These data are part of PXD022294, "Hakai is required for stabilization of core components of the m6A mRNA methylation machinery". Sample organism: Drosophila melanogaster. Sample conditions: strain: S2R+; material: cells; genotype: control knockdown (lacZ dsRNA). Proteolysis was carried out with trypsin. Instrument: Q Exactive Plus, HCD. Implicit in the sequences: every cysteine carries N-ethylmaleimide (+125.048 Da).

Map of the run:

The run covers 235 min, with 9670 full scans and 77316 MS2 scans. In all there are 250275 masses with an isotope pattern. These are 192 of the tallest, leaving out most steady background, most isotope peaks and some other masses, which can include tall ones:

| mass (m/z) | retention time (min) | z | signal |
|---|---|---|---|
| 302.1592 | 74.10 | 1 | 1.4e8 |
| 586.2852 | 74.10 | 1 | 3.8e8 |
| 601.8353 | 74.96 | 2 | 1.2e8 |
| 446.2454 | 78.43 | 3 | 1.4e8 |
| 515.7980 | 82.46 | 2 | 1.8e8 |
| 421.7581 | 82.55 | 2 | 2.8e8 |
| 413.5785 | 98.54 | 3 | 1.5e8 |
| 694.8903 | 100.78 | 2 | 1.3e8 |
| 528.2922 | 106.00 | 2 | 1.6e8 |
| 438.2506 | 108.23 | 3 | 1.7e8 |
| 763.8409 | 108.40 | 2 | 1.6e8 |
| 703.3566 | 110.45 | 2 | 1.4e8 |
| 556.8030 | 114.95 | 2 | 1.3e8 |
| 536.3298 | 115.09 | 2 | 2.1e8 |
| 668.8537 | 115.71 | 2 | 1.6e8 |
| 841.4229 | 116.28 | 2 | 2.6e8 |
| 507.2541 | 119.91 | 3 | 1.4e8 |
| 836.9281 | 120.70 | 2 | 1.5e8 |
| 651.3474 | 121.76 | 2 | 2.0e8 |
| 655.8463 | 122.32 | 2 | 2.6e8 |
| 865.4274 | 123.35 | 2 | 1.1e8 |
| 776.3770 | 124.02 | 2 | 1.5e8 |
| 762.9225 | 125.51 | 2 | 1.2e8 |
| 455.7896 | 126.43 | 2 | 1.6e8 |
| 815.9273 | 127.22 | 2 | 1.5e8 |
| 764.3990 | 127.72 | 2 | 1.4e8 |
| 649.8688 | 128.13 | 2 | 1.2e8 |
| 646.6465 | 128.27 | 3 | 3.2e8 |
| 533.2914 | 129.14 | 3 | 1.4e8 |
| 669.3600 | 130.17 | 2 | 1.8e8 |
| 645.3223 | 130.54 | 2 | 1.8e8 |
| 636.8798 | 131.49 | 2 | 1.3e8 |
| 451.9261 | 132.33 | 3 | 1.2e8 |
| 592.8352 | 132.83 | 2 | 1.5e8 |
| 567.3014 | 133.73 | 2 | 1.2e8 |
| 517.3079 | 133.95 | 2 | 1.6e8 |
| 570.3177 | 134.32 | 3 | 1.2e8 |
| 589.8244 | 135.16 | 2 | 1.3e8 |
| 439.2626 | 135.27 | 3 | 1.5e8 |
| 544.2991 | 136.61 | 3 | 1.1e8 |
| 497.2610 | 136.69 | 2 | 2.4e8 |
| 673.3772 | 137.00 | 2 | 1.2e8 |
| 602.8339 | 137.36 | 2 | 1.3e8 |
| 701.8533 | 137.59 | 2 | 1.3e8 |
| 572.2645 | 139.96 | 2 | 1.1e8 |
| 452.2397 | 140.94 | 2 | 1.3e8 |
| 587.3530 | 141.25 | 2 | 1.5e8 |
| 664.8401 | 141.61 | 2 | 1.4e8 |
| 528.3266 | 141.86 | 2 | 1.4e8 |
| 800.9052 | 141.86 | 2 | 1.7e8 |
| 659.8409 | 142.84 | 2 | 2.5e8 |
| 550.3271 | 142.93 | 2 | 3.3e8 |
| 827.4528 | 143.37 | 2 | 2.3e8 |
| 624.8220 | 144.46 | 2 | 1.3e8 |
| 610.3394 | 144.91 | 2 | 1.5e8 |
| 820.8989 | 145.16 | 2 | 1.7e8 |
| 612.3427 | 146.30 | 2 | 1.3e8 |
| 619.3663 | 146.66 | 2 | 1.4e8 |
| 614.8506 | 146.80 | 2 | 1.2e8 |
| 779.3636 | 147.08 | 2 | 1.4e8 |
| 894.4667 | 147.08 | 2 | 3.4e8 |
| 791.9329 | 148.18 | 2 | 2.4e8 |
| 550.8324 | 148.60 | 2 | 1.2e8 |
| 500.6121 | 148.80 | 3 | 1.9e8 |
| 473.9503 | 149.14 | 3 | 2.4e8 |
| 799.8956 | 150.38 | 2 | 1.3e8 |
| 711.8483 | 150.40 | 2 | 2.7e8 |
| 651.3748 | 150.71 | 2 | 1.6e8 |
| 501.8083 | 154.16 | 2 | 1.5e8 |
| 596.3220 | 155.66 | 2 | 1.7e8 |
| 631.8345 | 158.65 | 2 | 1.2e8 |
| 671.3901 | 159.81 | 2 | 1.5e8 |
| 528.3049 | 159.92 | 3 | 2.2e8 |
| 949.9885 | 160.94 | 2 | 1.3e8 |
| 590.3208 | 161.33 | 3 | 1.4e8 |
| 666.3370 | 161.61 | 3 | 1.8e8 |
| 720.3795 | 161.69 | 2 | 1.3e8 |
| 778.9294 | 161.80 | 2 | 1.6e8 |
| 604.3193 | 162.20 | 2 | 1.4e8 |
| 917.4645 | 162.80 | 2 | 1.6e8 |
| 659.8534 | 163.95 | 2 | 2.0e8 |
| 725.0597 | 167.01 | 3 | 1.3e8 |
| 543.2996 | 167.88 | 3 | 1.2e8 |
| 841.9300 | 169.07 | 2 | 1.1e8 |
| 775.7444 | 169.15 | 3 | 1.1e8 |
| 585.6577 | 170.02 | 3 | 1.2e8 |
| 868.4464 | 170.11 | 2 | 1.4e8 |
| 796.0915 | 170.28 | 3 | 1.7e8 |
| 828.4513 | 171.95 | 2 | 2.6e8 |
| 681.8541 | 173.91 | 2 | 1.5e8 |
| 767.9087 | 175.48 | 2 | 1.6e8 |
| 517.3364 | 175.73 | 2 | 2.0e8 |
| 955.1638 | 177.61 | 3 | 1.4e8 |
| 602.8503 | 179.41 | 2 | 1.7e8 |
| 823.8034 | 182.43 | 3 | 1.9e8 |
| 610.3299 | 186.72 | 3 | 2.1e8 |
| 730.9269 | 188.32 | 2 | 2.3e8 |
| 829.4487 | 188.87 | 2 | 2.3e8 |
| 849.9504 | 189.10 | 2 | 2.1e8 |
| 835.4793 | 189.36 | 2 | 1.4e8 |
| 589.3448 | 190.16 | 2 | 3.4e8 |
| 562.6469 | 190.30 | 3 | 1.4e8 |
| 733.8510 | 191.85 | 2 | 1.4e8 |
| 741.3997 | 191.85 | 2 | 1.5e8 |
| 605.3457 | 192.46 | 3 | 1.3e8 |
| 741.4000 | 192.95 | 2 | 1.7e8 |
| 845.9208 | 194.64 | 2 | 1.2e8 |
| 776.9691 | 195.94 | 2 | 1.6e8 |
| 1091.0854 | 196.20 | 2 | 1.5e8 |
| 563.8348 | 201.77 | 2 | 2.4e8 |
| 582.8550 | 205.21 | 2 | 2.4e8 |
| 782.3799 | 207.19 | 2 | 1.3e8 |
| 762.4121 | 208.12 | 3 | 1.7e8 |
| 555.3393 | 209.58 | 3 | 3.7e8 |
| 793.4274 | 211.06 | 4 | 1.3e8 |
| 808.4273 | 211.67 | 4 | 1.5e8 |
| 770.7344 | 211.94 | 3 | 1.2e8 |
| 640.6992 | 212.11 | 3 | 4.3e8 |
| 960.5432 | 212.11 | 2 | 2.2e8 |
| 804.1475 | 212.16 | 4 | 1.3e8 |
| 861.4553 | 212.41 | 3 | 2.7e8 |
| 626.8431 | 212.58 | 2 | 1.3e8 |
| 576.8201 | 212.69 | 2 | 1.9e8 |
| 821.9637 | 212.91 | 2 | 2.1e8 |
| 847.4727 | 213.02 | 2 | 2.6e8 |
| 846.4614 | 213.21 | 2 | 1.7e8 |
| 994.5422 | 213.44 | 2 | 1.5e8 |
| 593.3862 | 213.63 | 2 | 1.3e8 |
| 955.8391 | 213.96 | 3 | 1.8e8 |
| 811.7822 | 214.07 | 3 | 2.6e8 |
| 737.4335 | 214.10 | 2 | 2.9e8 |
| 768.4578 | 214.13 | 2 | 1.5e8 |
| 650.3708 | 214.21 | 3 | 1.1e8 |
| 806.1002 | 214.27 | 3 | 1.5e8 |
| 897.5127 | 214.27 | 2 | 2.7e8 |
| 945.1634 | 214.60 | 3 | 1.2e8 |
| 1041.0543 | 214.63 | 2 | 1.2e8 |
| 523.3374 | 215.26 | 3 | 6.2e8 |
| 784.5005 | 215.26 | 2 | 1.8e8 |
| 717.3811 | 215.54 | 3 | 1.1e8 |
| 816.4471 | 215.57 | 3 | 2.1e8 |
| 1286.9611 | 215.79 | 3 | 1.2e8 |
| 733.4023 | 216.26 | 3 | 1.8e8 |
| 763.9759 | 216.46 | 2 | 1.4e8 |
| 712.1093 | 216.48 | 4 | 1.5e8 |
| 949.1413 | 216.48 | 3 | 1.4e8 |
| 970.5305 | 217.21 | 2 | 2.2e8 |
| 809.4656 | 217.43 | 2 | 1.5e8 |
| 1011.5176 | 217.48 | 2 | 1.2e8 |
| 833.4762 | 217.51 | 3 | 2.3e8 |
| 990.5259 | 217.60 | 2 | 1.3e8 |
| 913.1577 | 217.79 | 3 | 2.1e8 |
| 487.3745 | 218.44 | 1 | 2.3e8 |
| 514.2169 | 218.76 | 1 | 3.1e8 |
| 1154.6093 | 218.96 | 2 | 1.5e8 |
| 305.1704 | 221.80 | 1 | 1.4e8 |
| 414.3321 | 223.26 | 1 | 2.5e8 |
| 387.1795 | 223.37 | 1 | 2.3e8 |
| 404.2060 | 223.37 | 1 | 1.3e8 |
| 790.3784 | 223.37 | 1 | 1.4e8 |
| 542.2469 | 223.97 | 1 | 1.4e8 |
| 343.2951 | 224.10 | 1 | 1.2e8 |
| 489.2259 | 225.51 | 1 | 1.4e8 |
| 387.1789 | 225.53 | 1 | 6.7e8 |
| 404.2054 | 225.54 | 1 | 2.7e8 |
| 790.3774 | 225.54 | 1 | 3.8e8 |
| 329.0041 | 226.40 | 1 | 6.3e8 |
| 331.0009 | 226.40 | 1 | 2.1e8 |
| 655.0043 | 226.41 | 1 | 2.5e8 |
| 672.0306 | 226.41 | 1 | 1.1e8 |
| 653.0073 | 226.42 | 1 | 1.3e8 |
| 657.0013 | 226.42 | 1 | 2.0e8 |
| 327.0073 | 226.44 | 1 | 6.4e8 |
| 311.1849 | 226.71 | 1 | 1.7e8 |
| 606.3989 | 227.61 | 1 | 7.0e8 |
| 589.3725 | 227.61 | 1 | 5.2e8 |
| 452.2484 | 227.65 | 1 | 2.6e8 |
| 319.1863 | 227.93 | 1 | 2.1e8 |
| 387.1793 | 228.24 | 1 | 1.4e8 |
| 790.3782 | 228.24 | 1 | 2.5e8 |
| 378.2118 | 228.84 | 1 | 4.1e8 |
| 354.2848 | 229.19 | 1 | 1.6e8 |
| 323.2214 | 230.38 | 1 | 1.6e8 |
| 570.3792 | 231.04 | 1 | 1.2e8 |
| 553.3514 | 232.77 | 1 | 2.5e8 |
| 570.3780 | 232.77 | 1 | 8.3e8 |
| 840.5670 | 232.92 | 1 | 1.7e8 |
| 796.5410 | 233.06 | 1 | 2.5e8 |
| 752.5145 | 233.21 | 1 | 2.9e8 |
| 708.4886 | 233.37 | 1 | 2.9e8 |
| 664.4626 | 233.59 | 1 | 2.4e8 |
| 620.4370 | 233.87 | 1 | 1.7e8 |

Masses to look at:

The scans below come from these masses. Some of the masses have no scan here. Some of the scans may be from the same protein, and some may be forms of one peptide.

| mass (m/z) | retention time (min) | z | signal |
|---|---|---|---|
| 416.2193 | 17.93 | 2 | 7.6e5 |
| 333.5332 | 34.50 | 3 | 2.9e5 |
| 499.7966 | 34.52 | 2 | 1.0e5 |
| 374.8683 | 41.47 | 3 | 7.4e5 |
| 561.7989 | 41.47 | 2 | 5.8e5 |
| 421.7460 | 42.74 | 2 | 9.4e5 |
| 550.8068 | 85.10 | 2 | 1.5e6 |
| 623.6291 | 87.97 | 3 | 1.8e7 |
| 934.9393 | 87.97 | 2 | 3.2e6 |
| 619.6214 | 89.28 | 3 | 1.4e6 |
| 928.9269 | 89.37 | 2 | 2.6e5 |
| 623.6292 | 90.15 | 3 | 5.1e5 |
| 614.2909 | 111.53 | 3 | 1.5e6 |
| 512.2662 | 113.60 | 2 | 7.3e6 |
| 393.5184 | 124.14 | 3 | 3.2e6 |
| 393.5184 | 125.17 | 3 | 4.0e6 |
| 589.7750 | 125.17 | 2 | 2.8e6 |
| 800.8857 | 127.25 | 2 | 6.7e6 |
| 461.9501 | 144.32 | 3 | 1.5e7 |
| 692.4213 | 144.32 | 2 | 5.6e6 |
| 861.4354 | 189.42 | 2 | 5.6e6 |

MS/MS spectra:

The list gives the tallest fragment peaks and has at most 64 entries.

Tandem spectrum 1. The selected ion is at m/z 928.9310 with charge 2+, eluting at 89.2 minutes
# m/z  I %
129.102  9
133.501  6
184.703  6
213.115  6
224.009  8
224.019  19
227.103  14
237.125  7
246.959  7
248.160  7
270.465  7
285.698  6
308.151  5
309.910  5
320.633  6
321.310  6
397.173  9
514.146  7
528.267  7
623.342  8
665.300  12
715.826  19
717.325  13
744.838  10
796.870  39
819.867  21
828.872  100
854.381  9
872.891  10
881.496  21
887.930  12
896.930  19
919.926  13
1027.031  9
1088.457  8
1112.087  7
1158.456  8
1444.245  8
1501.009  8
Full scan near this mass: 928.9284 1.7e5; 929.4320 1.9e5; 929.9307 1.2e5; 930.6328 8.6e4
Best hit: ISPETLQSM[Oxidation]HGCSPTK (prob. 90%)
Source protein: Lethal(2) giant larvae protein (l(2)gl, P08111)
Fragment matches:
828.872,y14++
796.870,y14-CH4SO++
819.867,y14-H2O++
715.826,y12++
896.930,parent-CH4SO++
227.103,internal PE
919.926,parent-H2O++
717.325,y6
665.300,y11++
129.102,y1-H2O
854.381,y7
623.342,b6-H2O
1088.457,y9
528.267,b5
248.160,y2

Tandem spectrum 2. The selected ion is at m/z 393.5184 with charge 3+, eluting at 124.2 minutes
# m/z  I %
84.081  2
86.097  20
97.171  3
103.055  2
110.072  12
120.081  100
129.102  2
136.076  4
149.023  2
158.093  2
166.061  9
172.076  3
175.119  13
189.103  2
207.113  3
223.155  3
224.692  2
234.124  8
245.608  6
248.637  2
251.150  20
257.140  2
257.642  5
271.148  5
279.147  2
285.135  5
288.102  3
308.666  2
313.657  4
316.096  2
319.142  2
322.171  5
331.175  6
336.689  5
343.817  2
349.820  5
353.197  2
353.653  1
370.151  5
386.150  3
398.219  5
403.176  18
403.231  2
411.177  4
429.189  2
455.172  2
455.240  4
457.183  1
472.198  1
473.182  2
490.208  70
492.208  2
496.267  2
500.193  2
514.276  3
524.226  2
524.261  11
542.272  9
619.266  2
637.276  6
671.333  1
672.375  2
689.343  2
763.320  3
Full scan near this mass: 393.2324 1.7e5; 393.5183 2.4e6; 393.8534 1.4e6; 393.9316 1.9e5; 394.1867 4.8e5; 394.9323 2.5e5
Best hit: IHFGSFSCR (prob. 99%)
Source protein: Lethal(2) giant larvae protein (l(2)gl, P08111)
Fragment matches:
120.081,imm(F)
490.208,y3
86.097,imm(L/I)
251.150,b2
403.176,y2
175.119,y1
110.072,imm(H)
524.261,b5-H2O
542.272,b5
637.276,y4
245.608,y3++
398.219,b3
285.135,internal HF
455.240,b4
514.276,a5
223.155,a2
288.102,internal SC-CO
386.150,y2-NH3
763.320,y6-H2O
473.182,y3-NH3
316.096,internal SC
319.142,y4++
158.093,y1-NH3
429.189,internal HFGS
689.343,b6
257.140,internal HF-CO
524.226,y8-H2O++
619.266,y4-H2O
472.198,y3-H2O
353.653,y5-H2O++
671.333,b6-H2O

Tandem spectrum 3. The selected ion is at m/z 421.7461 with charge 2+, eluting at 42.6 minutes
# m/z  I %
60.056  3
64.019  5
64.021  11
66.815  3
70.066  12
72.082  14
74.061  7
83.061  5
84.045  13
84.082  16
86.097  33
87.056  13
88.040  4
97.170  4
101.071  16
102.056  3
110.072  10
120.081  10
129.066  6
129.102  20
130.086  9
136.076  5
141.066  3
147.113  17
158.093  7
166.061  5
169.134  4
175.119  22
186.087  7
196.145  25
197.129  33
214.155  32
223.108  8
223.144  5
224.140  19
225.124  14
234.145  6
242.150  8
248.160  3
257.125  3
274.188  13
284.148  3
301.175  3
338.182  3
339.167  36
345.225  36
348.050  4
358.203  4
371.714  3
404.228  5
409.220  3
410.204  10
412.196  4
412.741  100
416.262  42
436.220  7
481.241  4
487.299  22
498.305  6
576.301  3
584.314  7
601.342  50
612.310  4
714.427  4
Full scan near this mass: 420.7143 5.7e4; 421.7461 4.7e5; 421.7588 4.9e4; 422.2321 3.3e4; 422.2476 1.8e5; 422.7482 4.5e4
Best hit: QLNAAAVR (prob. 99%)
Source protein: Lethal(2) giant larvae protein (l(2)gl, P08111)
Fragment matches:
412.741,parent-H2O++
601.342,y6
416.262,y4
339.167,b3-NH3
345.225,y3
86.097,imm(L/I)
214.155,a2
487.299,y5
175.119,y1
224.140,b2-H2O
101.071,a1
72.082,imm(V)
225.124,b2-NH3
84.045,imm(Q-NH3)
87.056,imm(N)
274.188,y2
410.204,b4-NH3
242.150,b2
158.093,y1-NH3
584.314,y6-NH3
186.087,internal NA
714.427,y7
481.241,b5-NH3
338.182,b3-H2O
301.175,y6++
409.220,b4-H2O
257.125,internal NAA

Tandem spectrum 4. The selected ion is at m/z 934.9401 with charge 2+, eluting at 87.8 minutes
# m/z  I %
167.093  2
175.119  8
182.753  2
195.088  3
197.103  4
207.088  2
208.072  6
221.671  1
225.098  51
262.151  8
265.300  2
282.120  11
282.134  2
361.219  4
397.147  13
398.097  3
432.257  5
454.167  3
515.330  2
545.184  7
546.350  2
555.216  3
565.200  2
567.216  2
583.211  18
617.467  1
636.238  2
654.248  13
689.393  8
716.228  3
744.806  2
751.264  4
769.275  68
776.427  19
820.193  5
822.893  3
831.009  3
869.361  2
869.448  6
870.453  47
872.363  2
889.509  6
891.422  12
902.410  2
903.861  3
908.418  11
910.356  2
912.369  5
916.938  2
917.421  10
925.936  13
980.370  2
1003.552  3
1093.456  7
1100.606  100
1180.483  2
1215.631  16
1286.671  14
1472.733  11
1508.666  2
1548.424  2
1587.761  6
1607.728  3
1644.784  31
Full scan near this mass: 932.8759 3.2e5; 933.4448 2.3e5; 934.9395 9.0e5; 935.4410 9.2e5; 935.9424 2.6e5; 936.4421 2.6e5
Best hit: SHGDGEADPNISGSLAVSR (prob. 99%)
Source protein: Lethal(2) giant larvae protein (l(2)gl, P08111)
Fragment matches:
1100.606,y11
769.275,b8
225.098,b2
1644.784,y17
776.427,y8
583.211,b6
1215.631,y12
1286.671,y13
925.936,parent-H2O++
654.248,b7
397.147,b4
891.422,y18++
1472.733,y15
282.120,b3
262.151,y2
175.119,y1
689.393,y7
1093.456,b11
889.509,y9
1587.761,y16
432.257,y4
751.264,b8-H2O
197.103,a2
361.219,y3
555.216,a6
822.893,y17++
1607.728,b17
195.088,internal HG
454.167,b5
1003.552,y10
980.370,b10
167.093,internal HG-CO
636.238,b7-H2O
1508.666,b16
565.200,b6-H2O
207.088,b2-H2O
1180.483,b12

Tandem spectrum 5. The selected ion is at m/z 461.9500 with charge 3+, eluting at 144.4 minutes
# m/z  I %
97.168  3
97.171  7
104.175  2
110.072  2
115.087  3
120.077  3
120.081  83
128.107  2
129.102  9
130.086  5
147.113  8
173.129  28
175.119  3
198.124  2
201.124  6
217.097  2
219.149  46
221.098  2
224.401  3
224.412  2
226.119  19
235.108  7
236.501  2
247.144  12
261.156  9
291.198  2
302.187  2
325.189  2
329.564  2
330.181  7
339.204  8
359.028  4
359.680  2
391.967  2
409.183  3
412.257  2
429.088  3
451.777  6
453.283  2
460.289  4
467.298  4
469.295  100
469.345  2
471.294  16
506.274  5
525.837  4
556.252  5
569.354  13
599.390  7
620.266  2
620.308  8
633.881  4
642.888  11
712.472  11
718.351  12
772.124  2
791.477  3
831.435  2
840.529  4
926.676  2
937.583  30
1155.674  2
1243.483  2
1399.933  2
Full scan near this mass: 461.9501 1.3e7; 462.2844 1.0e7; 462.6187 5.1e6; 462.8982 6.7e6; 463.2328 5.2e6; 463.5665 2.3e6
Best hit: VFSLPQLKPINK (prob. 99%)
Source protein: Lethal(2) giant larvae protein (l(2)gl, P08111)
Fragment matches:
469.295,y8++
120.081,imm(F)
219.149,a2
937.583,y8
173.129,internal SL-CO
226.119,internal PQ
471.294,y4
569.354,y10++
247.144,b2
642.888,y11++
712.472,y6
261.156,y2
129.102,y1-H2O
339.204,internal LPQ
147.113,y1
235.108,internal FS
599.390,y5
201.124,internal SL
130.086,y1-NH3
467.298,internal PQLK
525.837,y9++
840.529,y7
633.881,y11-H2O++
412.257,y7-NH3++
217.097,internal FS-H2O
198.124,internal PQ-CO
453.283,y4-H2O
325.189,internal PIN

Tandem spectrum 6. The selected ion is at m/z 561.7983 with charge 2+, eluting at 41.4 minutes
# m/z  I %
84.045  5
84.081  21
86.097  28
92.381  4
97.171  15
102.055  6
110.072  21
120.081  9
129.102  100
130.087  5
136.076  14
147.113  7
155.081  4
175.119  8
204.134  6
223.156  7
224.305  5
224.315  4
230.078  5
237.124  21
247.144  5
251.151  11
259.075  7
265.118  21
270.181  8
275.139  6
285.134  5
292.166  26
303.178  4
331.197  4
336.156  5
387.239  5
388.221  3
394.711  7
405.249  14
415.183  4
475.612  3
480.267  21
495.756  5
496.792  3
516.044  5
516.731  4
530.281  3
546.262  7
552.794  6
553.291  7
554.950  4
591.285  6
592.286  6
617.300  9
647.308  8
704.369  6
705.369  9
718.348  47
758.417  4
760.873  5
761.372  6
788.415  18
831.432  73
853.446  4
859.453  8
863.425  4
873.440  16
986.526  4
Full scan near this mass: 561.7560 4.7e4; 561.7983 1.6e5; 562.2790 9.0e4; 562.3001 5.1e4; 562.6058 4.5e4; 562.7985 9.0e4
Best hit: YKLTANEGAR (prob. 99%)
Source protein: Lethal(2) giant larvae protein (l(2)gl, P08111)
Fragment matches:
831.432,y8
718.348,y7
86.097,imm(L/I)
292.166,b2
84.081,imm(K-NH3)
480.267,y9++
136.076,imm(Y)
405.249,b3
617.300,y6
175.119,y1
546.262,y5
553.291,parent-NH3++
275.139,b2-NH3
102.055,imm(E)
552.794,parent-H2O++
84.045,imm(E-H2O)
387.239,b3-H2O
303.178,y3
388.221,b3-NH3

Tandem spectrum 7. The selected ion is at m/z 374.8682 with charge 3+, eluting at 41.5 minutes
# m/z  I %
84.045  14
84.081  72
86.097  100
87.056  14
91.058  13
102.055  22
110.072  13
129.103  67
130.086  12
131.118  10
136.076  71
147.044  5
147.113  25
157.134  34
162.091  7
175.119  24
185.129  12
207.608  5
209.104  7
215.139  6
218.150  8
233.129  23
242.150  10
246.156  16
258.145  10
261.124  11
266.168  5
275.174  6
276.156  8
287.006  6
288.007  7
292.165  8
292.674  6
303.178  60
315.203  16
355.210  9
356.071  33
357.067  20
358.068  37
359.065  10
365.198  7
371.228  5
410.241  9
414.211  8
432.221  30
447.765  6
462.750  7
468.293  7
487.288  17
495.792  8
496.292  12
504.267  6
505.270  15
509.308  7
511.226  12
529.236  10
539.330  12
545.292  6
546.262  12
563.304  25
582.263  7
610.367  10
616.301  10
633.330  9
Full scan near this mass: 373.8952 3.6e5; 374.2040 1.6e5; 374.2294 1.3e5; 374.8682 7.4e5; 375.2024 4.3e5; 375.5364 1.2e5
The same neutral mass as scan 6, at another charge and at about the same time. Shared peaks include that scan's b2, y1, y3 and y5.
Best hit: YKLTANEGAR (prob. 99%)
Source protein: Lethal(2) giant larvae protein (l(2)gl, P08111)
Fragment matches:
86.097,imm(L/I)
84.081,imm(K-NH3)
136.076,imm(Y)
303.178,y3
432.221,y4
175.119,y1
102.055,imm(E)
246.156,y2
87.056,imm(N)
84.045,imm(E-H2O)
546.262,y5
529.236,y5-NH3
414.211,y4-H2O
292.165,b2
207.608,y4-H2O++

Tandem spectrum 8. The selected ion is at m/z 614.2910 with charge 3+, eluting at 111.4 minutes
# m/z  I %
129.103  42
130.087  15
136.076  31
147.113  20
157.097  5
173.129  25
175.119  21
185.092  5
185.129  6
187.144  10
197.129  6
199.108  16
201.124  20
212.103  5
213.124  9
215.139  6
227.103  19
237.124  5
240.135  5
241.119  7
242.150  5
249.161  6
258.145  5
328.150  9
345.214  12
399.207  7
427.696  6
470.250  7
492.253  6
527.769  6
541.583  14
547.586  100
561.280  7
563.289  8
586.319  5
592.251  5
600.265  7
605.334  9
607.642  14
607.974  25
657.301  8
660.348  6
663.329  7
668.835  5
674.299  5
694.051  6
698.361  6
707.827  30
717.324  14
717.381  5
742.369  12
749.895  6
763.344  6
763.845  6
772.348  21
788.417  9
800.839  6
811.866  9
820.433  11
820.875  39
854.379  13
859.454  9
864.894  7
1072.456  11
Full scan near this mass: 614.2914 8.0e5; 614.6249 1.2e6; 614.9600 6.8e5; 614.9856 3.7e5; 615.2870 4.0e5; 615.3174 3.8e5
Relative to scan 1, the neutral mass is about 16.00 Da lighter. Recurring here: that scan's y6 and y7. Shifted by that mass, divided by the ion's charge: that scan's y9 to 1072.456, y11++ to 657.301, y12++ to 707.827, y14++ to 820.875.
Best hit: ISPETLQSMHGCSPTK (prob. 99%)
Source protein: Lethal(2) giant larvae protein (l(2)gl, P08111)
Fragment matches:
547.586,y14+++
129.103,y1-H2O
820.875,y14++
707.827,y12++
173.129,a2
772.348,y13++
201.124,b2
147.113,y1
130.087,y1-NH3
717.324,y6
854.379,y7
345.214,y3
1072.456,y9
328.150,internal PET
811.866,y14-H2O++
657.301,y11++
427.696,y7++
763.845,y13-H2O++ isotope
763.344,y13-H2O++
592.251,y10-NH3++

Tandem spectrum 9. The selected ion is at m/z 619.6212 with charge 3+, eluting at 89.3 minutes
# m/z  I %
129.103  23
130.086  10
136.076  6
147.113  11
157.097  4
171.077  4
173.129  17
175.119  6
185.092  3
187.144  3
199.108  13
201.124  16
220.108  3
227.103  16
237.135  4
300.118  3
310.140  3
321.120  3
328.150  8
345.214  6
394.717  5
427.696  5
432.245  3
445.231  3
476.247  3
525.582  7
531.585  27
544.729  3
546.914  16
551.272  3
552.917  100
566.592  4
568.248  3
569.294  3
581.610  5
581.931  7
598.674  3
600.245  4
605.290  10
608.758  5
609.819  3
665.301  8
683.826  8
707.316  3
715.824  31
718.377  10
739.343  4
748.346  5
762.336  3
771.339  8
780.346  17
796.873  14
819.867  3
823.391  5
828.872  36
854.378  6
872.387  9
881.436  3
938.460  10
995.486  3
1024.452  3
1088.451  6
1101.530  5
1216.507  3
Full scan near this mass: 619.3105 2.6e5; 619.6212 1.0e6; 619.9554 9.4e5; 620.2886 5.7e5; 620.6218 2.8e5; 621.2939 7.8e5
The same neutral mass as scan 1, in a different charge state and at about the same time. Shared peaks include scan 1's y7, y9, y11++, y12++ and y14++.
Best hit: ISPETLQSM[Oxidation]HGCSPTK (prob. 99%)
Source protein: Lethal(2) giant larvae protein (l(2)gl, P08111)
Fragment matches:
552.917,y14+++
828.872,y14++
715.824,y12++
129.103,y1-H2O
780.346,y13++
173.129,a2
201.124,b2
796.873,y14-CH4SO++
147.113,y1
130.086,y1-NH3
872.387,y15++
771.339,y13-H2O++
683.826,y12-CH4SO++
665.301,y11++
328.150,internal PET
581.931,y15+++
345.214,y3
854.378,y7
1088.451,y9
748.346,y13-CH4SO++
608.758,y10++
427.696,y7++
600.245,y10-NH3++
544.729,y9++
1216.507,y10
1024.452,y9-CH4SO
310.140,internal PET-H2O
819.867,y14-H2O++
569.294,internal PETLQ
707.316,y12-NH3++
432.245,y4

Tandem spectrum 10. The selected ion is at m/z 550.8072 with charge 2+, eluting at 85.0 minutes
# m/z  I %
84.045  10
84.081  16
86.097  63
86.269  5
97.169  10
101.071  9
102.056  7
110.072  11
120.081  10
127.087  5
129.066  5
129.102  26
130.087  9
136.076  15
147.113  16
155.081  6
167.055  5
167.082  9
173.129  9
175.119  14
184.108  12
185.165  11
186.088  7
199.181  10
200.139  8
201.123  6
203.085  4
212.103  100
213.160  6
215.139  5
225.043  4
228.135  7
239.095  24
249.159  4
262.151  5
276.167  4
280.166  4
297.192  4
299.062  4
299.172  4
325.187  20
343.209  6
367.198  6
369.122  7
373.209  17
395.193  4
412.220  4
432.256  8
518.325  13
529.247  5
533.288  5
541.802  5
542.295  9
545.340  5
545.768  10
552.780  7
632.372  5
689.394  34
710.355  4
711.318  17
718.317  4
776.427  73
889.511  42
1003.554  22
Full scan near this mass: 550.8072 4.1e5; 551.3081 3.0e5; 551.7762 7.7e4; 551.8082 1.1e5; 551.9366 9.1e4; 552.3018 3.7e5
Compared with scan 4, this peptide measures about 768.27 Da lighter. The peaks in common include scan 4's y1, y2, y4, y7, y8, y9 and y10. Shifted by that mass: that scan's b10 to 212.103 (b2 here), b11 to 325.187 (b3 here), b12 to 412.220 (b4 here).
Best hit: PNISGSLAVSR (prob. 99%)
Source protein: Lethal(2) giant larvae protein (l(2)gl, P08111)
Fragment matches:
212.103,b2
776.427,y8
86.097,imm(L/I)
889.511,y9
689.394,y7
1003.554,y10
325.187,b3
175.119,y1
184.108,a2
173.129,internal IS-CO
542.295,parent-NH3++
432.256,y4
200.139,internal NI-CO
228.135,internal NI
201.123,internal IS
343.209,y3-H2O
632.372,y6
541.802,parent-H2O++
545.340,y5
262.151,y2
297.192,a3
395.193,b4-NH3
412.220,b4

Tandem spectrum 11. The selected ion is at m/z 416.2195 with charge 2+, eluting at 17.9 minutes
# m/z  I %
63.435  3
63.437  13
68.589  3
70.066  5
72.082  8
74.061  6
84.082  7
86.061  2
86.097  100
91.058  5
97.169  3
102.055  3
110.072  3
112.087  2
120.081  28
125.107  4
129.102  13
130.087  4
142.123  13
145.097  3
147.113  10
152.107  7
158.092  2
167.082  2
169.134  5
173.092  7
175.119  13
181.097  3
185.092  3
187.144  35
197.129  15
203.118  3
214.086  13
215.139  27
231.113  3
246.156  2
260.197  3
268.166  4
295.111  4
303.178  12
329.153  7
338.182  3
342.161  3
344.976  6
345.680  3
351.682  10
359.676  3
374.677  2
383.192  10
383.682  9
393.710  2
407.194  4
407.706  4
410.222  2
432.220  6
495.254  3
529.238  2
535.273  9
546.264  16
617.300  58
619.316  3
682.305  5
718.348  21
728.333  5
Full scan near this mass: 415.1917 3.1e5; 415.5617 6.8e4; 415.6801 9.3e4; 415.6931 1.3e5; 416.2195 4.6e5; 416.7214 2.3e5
Compared with scan 6, the neutral mass is about 291.16 Da lighter. Shared peaks include scan 6's y1, y3, y5, y6 and y7.
Best hit: LTANEGAR (prob. 99%)
Source protein: Lethal(2) giant larvae protein (l(2)gl, P08111)
Fragment matches:
86.097,imm(L/I)
617.300,y6
187.144,a2
215.139,b2
718.348,y7
546.264,y5
197.129,b2-H2O
175.119,y1
303.178,y3
383.192,b4-NH3
173.092,internal TA
432.220,y4
74.061,imm(T)
268.166,b3-H2O
407.706,parent-NH3++
359.676,y7++
102.055,imm(E)
145.097,internal TA-CO
112.087,imm(R-NH3)
246.156,y2
158.092,y1-NH3
529.238,y5-NH3

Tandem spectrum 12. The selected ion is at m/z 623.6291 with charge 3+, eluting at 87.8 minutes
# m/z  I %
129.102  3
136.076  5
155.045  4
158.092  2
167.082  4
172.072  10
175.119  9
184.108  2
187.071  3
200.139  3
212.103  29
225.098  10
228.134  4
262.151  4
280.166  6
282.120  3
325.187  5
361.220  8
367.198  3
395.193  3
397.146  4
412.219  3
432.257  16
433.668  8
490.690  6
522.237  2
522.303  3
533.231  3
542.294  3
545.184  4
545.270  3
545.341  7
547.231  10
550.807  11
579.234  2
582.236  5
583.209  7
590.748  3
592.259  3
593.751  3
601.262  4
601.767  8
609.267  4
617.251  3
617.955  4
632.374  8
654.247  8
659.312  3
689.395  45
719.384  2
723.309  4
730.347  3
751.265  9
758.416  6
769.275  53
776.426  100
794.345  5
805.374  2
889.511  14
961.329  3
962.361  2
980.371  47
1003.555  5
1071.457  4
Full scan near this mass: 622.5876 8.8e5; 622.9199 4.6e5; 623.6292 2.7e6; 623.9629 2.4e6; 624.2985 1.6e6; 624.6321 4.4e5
Same neutral mass as scan 4, at another charge and at about the same time. Recurring here: that scan's y1, y2, y3, y4, y7, y8, y9 and y10.
Best hit: SHGDGEADPNISGSLAVSR (prob. 99%)
Source protein: Lethal(2) giant larvae protein (l(2)gl, P08111)
Fragment matches:
776.426,y8
769.275,b8
980.371,b10
689.395,y7
212.103,internal PN
432.257,y4
889.511,y9
550.807,y11++
225.098,b2
547.231,b11++
175.119,y1
751.265,b8-H2O
654.247,b7
361.220,y3
632.374,y6
433.668,b9++
545.341,y5
583.209,b6
758.416,y8-H2O
490.690,b10++
1003.555,y10
325.187,internal PNI
582.236,b12-NH3++
228.134,internal NI
397.146,b4
262.151,y2
617.955,parent-NH3+++
542.294,y11-NH3++
200.139,internal NI-CO
187.071,internal GE
412.219,internal PNIS
282.120,b3
590.748,b12++
184.108,internal PN-CO
158.092,y1-NH3
962.361,b10-H2O

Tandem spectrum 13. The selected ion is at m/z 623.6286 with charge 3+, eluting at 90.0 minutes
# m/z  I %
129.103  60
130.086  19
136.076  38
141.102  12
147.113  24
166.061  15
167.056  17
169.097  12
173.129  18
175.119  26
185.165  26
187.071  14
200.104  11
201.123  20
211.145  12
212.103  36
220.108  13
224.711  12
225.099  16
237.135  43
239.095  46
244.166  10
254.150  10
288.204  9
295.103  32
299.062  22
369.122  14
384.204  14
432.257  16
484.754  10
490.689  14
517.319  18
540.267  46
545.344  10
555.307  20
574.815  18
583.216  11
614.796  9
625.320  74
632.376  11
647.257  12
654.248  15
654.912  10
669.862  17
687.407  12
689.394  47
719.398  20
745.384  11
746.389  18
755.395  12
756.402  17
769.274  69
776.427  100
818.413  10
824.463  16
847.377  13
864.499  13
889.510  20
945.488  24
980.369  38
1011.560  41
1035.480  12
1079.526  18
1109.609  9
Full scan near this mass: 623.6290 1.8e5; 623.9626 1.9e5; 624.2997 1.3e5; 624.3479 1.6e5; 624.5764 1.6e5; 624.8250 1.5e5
Same precursor as scan 12, but 2 min later. The peaks in common include scan 12's b10++, y1, y4, y5, y6, y7, y8 and y9.
Best hit: SHGDGEADPNISGSLAVSR (prob. 99%)
Source protein: Lethal(2) giant larvae protein (l(2)gl, P08111)
Fragment matches:
776.427,y8
769.274,b8
689.394,y7
980.369,b10
175.119,y1
889.510,y9
225.099,b2
432.257,y4
654.248,b7
490.689,b10++
583.216,b6
632.376,y6
545.344,y5

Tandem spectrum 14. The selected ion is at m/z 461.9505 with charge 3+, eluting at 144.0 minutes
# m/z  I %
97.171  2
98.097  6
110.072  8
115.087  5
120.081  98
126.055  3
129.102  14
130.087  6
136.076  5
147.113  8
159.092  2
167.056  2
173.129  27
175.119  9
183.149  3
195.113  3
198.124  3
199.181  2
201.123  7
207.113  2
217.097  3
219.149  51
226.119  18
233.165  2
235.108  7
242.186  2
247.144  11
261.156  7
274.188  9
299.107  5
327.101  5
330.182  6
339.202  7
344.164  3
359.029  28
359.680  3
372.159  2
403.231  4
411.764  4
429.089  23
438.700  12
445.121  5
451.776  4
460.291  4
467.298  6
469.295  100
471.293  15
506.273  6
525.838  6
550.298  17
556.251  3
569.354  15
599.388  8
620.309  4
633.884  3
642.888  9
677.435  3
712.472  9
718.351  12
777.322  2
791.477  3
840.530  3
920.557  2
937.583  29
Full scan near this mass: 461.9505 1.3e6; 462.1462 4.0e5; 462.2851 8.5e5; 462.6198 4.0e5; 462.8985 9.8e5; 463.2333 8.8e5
Same precursor as scan 5 and at about the same time. Recurring here: that scan's y5, y6, y7, y8, y8++, y9++, y10++ and y11++.
Best hit: VFSLPQLKPINK (prob. 99%)
Source protein: Lethal(2) giant larvae protein (l(2)gl, P08111)
Fragment matches:
469.295,y8++
120.081,imm(F)
219.149,a2
937.583,y8
173.129,internal SL-CO
226.119,internal PQ
471.293,y4
569.354,y10++
129.102,y1-H2O
247.144,b2
712.472,y6
642.888,y11++
599.388,y5
147.113,y1
339.202,internal LPQ
201.123,internal SL
235.108,internal FS
261.156,y2
130.087,y1-NH3
525.838,y9++
467.298,internal PQLK
677.435,internal PQLKPI
840.530,y7
633.884,y11-H2O++
217.097,internal FS-H2O
198.124,internal PQ-CO
920.557,y8-NH3
207.113,internal FS-CO
242.186,internal LK

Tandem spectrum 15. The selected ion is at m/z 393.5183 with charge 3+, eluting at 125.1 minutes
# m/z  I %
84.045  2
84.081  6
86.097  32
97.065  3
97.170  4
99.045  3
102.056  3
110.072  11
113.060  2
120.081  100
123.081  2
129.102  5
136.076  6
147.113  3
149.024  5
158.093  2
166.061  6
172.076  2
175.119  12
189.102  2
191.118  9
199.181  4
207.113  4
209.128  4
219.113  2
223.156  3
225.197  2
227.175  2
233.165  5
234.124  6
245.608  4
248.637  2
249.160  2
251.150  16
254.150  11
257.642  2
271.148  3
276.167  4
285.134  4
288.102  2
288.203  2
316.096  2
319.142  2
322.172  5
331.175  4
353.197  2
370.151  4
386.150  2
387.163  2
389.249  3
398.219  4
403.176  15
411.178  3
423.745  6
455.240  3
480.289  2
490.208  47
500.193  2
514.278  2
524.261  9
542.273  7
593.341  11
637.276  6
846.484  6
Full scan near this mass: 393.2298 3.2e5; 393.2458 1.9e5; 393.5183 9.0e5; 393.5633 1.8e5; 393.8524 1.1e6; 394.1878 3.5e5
Same precursor as scan 2. Recurring here: scan 2's b4, b5, y1, y2, y3, y3++, y4 and y4++.
Best hit: IHFGSFSCR (prob. 99%)
Source protein: Lethal(2) giant larvae protein (l(2)gl, P08111)
Fragment matches:
120.081,imm(F)
490.208,y3
86.097,imm(L/I)
251.150,b2
403.176,y2
175.119,y1
110.072,imm(H)
524.261,b5-H2O
542.273,b5
637.276,y4
245.608,y3++
398.219,b3
285.134,internal HF
455.240,b4
223.156,a2
158.093,y1-NH3
288.102,internal SC-CO
319.142,y4++
386.150,y2-NH3
316.096,internal SC
514.278,a5

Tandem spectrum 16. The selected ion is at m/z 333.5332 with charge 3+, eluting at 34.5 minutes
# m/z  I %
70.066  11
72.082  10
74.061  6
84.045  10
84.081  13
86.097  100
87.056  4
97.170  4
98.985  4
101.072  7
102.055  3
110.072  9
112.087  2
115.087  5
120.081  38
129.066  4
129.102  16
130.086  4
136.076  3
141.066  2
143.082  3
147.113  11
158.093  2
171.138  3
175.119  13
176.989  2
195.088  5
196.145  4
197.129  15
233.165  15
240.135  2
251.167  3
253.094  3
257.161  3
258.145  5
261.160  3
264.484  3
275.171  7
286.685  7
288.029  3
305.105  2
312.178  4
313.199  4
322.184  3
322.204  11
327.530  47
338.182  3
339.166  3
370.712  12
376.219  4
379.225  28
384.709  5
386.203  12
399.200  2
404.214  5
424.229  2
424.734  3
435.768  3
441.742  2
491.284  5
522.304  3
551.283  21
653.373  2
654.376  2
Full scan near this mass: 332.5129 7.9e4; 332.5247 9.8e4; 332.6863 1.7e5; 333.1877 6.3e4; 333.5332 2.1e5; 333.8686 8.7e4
Best hit: QLNAAAVRR (prob. 99%)
Source protein: Lethal(2) giant larvae protein (l(2)gl, P08111)
Fragment matches:
86.097,imm(L/I)
327.530,parent-H2O+++
379.225,y7++
175.119,y1
370.712,y7-NH3++
322.204,y6++
84.045,imm(Q-NH3)
72.082,imm(V)
286.685,y5++
101.072,a1
115.087,internal AA-CO
87.056,imm(N)
435.768,y8++
251.167,y4++
339.166,b3-NH3
143.082,internal AA
338.182,b3-H2O
158.093,y1-NH3
112.087,imm(R-NH3)

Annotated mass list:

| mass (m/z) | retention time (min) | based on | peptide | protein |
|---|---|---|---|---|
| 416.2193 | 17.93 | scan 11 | LTANEGAR | l(2)gl |
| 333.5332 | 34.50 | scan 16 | QLNAAAVRR | l(2)gl |
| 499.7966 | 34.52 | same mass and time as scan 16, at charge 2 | QLNAAAVRR | l(2)gl |
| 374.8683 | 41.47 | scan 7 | YKLTANEGAR | l(2)gl |
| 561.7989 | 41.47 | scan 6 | YKLTANEGAR | l(2)gl |
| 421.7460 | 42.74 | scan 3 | QLNAAAVR | l(2)gl |
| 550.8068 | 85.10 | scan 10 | PNISGSLAVSR | l(2)gl |
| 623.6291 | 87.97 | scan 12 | SHGDGEADPNISGSLAVSR | l(2)gl |
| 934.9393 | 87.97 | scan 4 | SHGDGEADPNISGSLAVSR | l(2)gl |
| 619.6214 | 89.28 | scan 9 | ISPETLQSM[Oxidation]HGCSPTK | l(2)gl |
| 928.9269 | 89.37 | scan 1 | ISPETLQSM[Oxidation]HGCSPTK | l(2)gl |
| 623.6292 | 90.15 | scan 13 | SHGDGEADPNISGSLAVSR | l(2)gl |
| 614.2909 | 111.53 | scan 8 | ISPETLQSMHGCSPTK | l(2)gl |
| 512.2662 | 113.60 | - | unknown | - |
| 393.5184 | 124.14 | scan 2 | IHFGSFSCR | l(2)gl |
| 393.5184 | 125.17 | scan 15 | IHFGSFSCR | l(2)gl |
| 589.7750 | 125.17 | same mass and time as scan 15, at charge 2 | IHFGSFSCR | l(2)gl |
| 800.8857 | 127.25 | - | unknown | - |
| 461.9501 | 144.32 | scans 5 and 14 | VFSLPQLKPINK | l(2)gl |
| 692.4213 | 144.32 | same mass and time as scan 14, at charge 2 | VFSLPQLKPINK | l(2)gl |
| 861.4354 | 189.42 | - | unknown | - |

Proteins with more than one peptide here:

- Scans 1, 2, 3, 4, 5, 6, 7, 8, 9, 10, 11, 12, 13, 14, 15 and 16: 9 peptides of Lethal(2) giant larvae protein (l(2)gl, P08111). These scans cover residues 823-844, 848-872, 876-894 and 923-931 of its 1161 residues.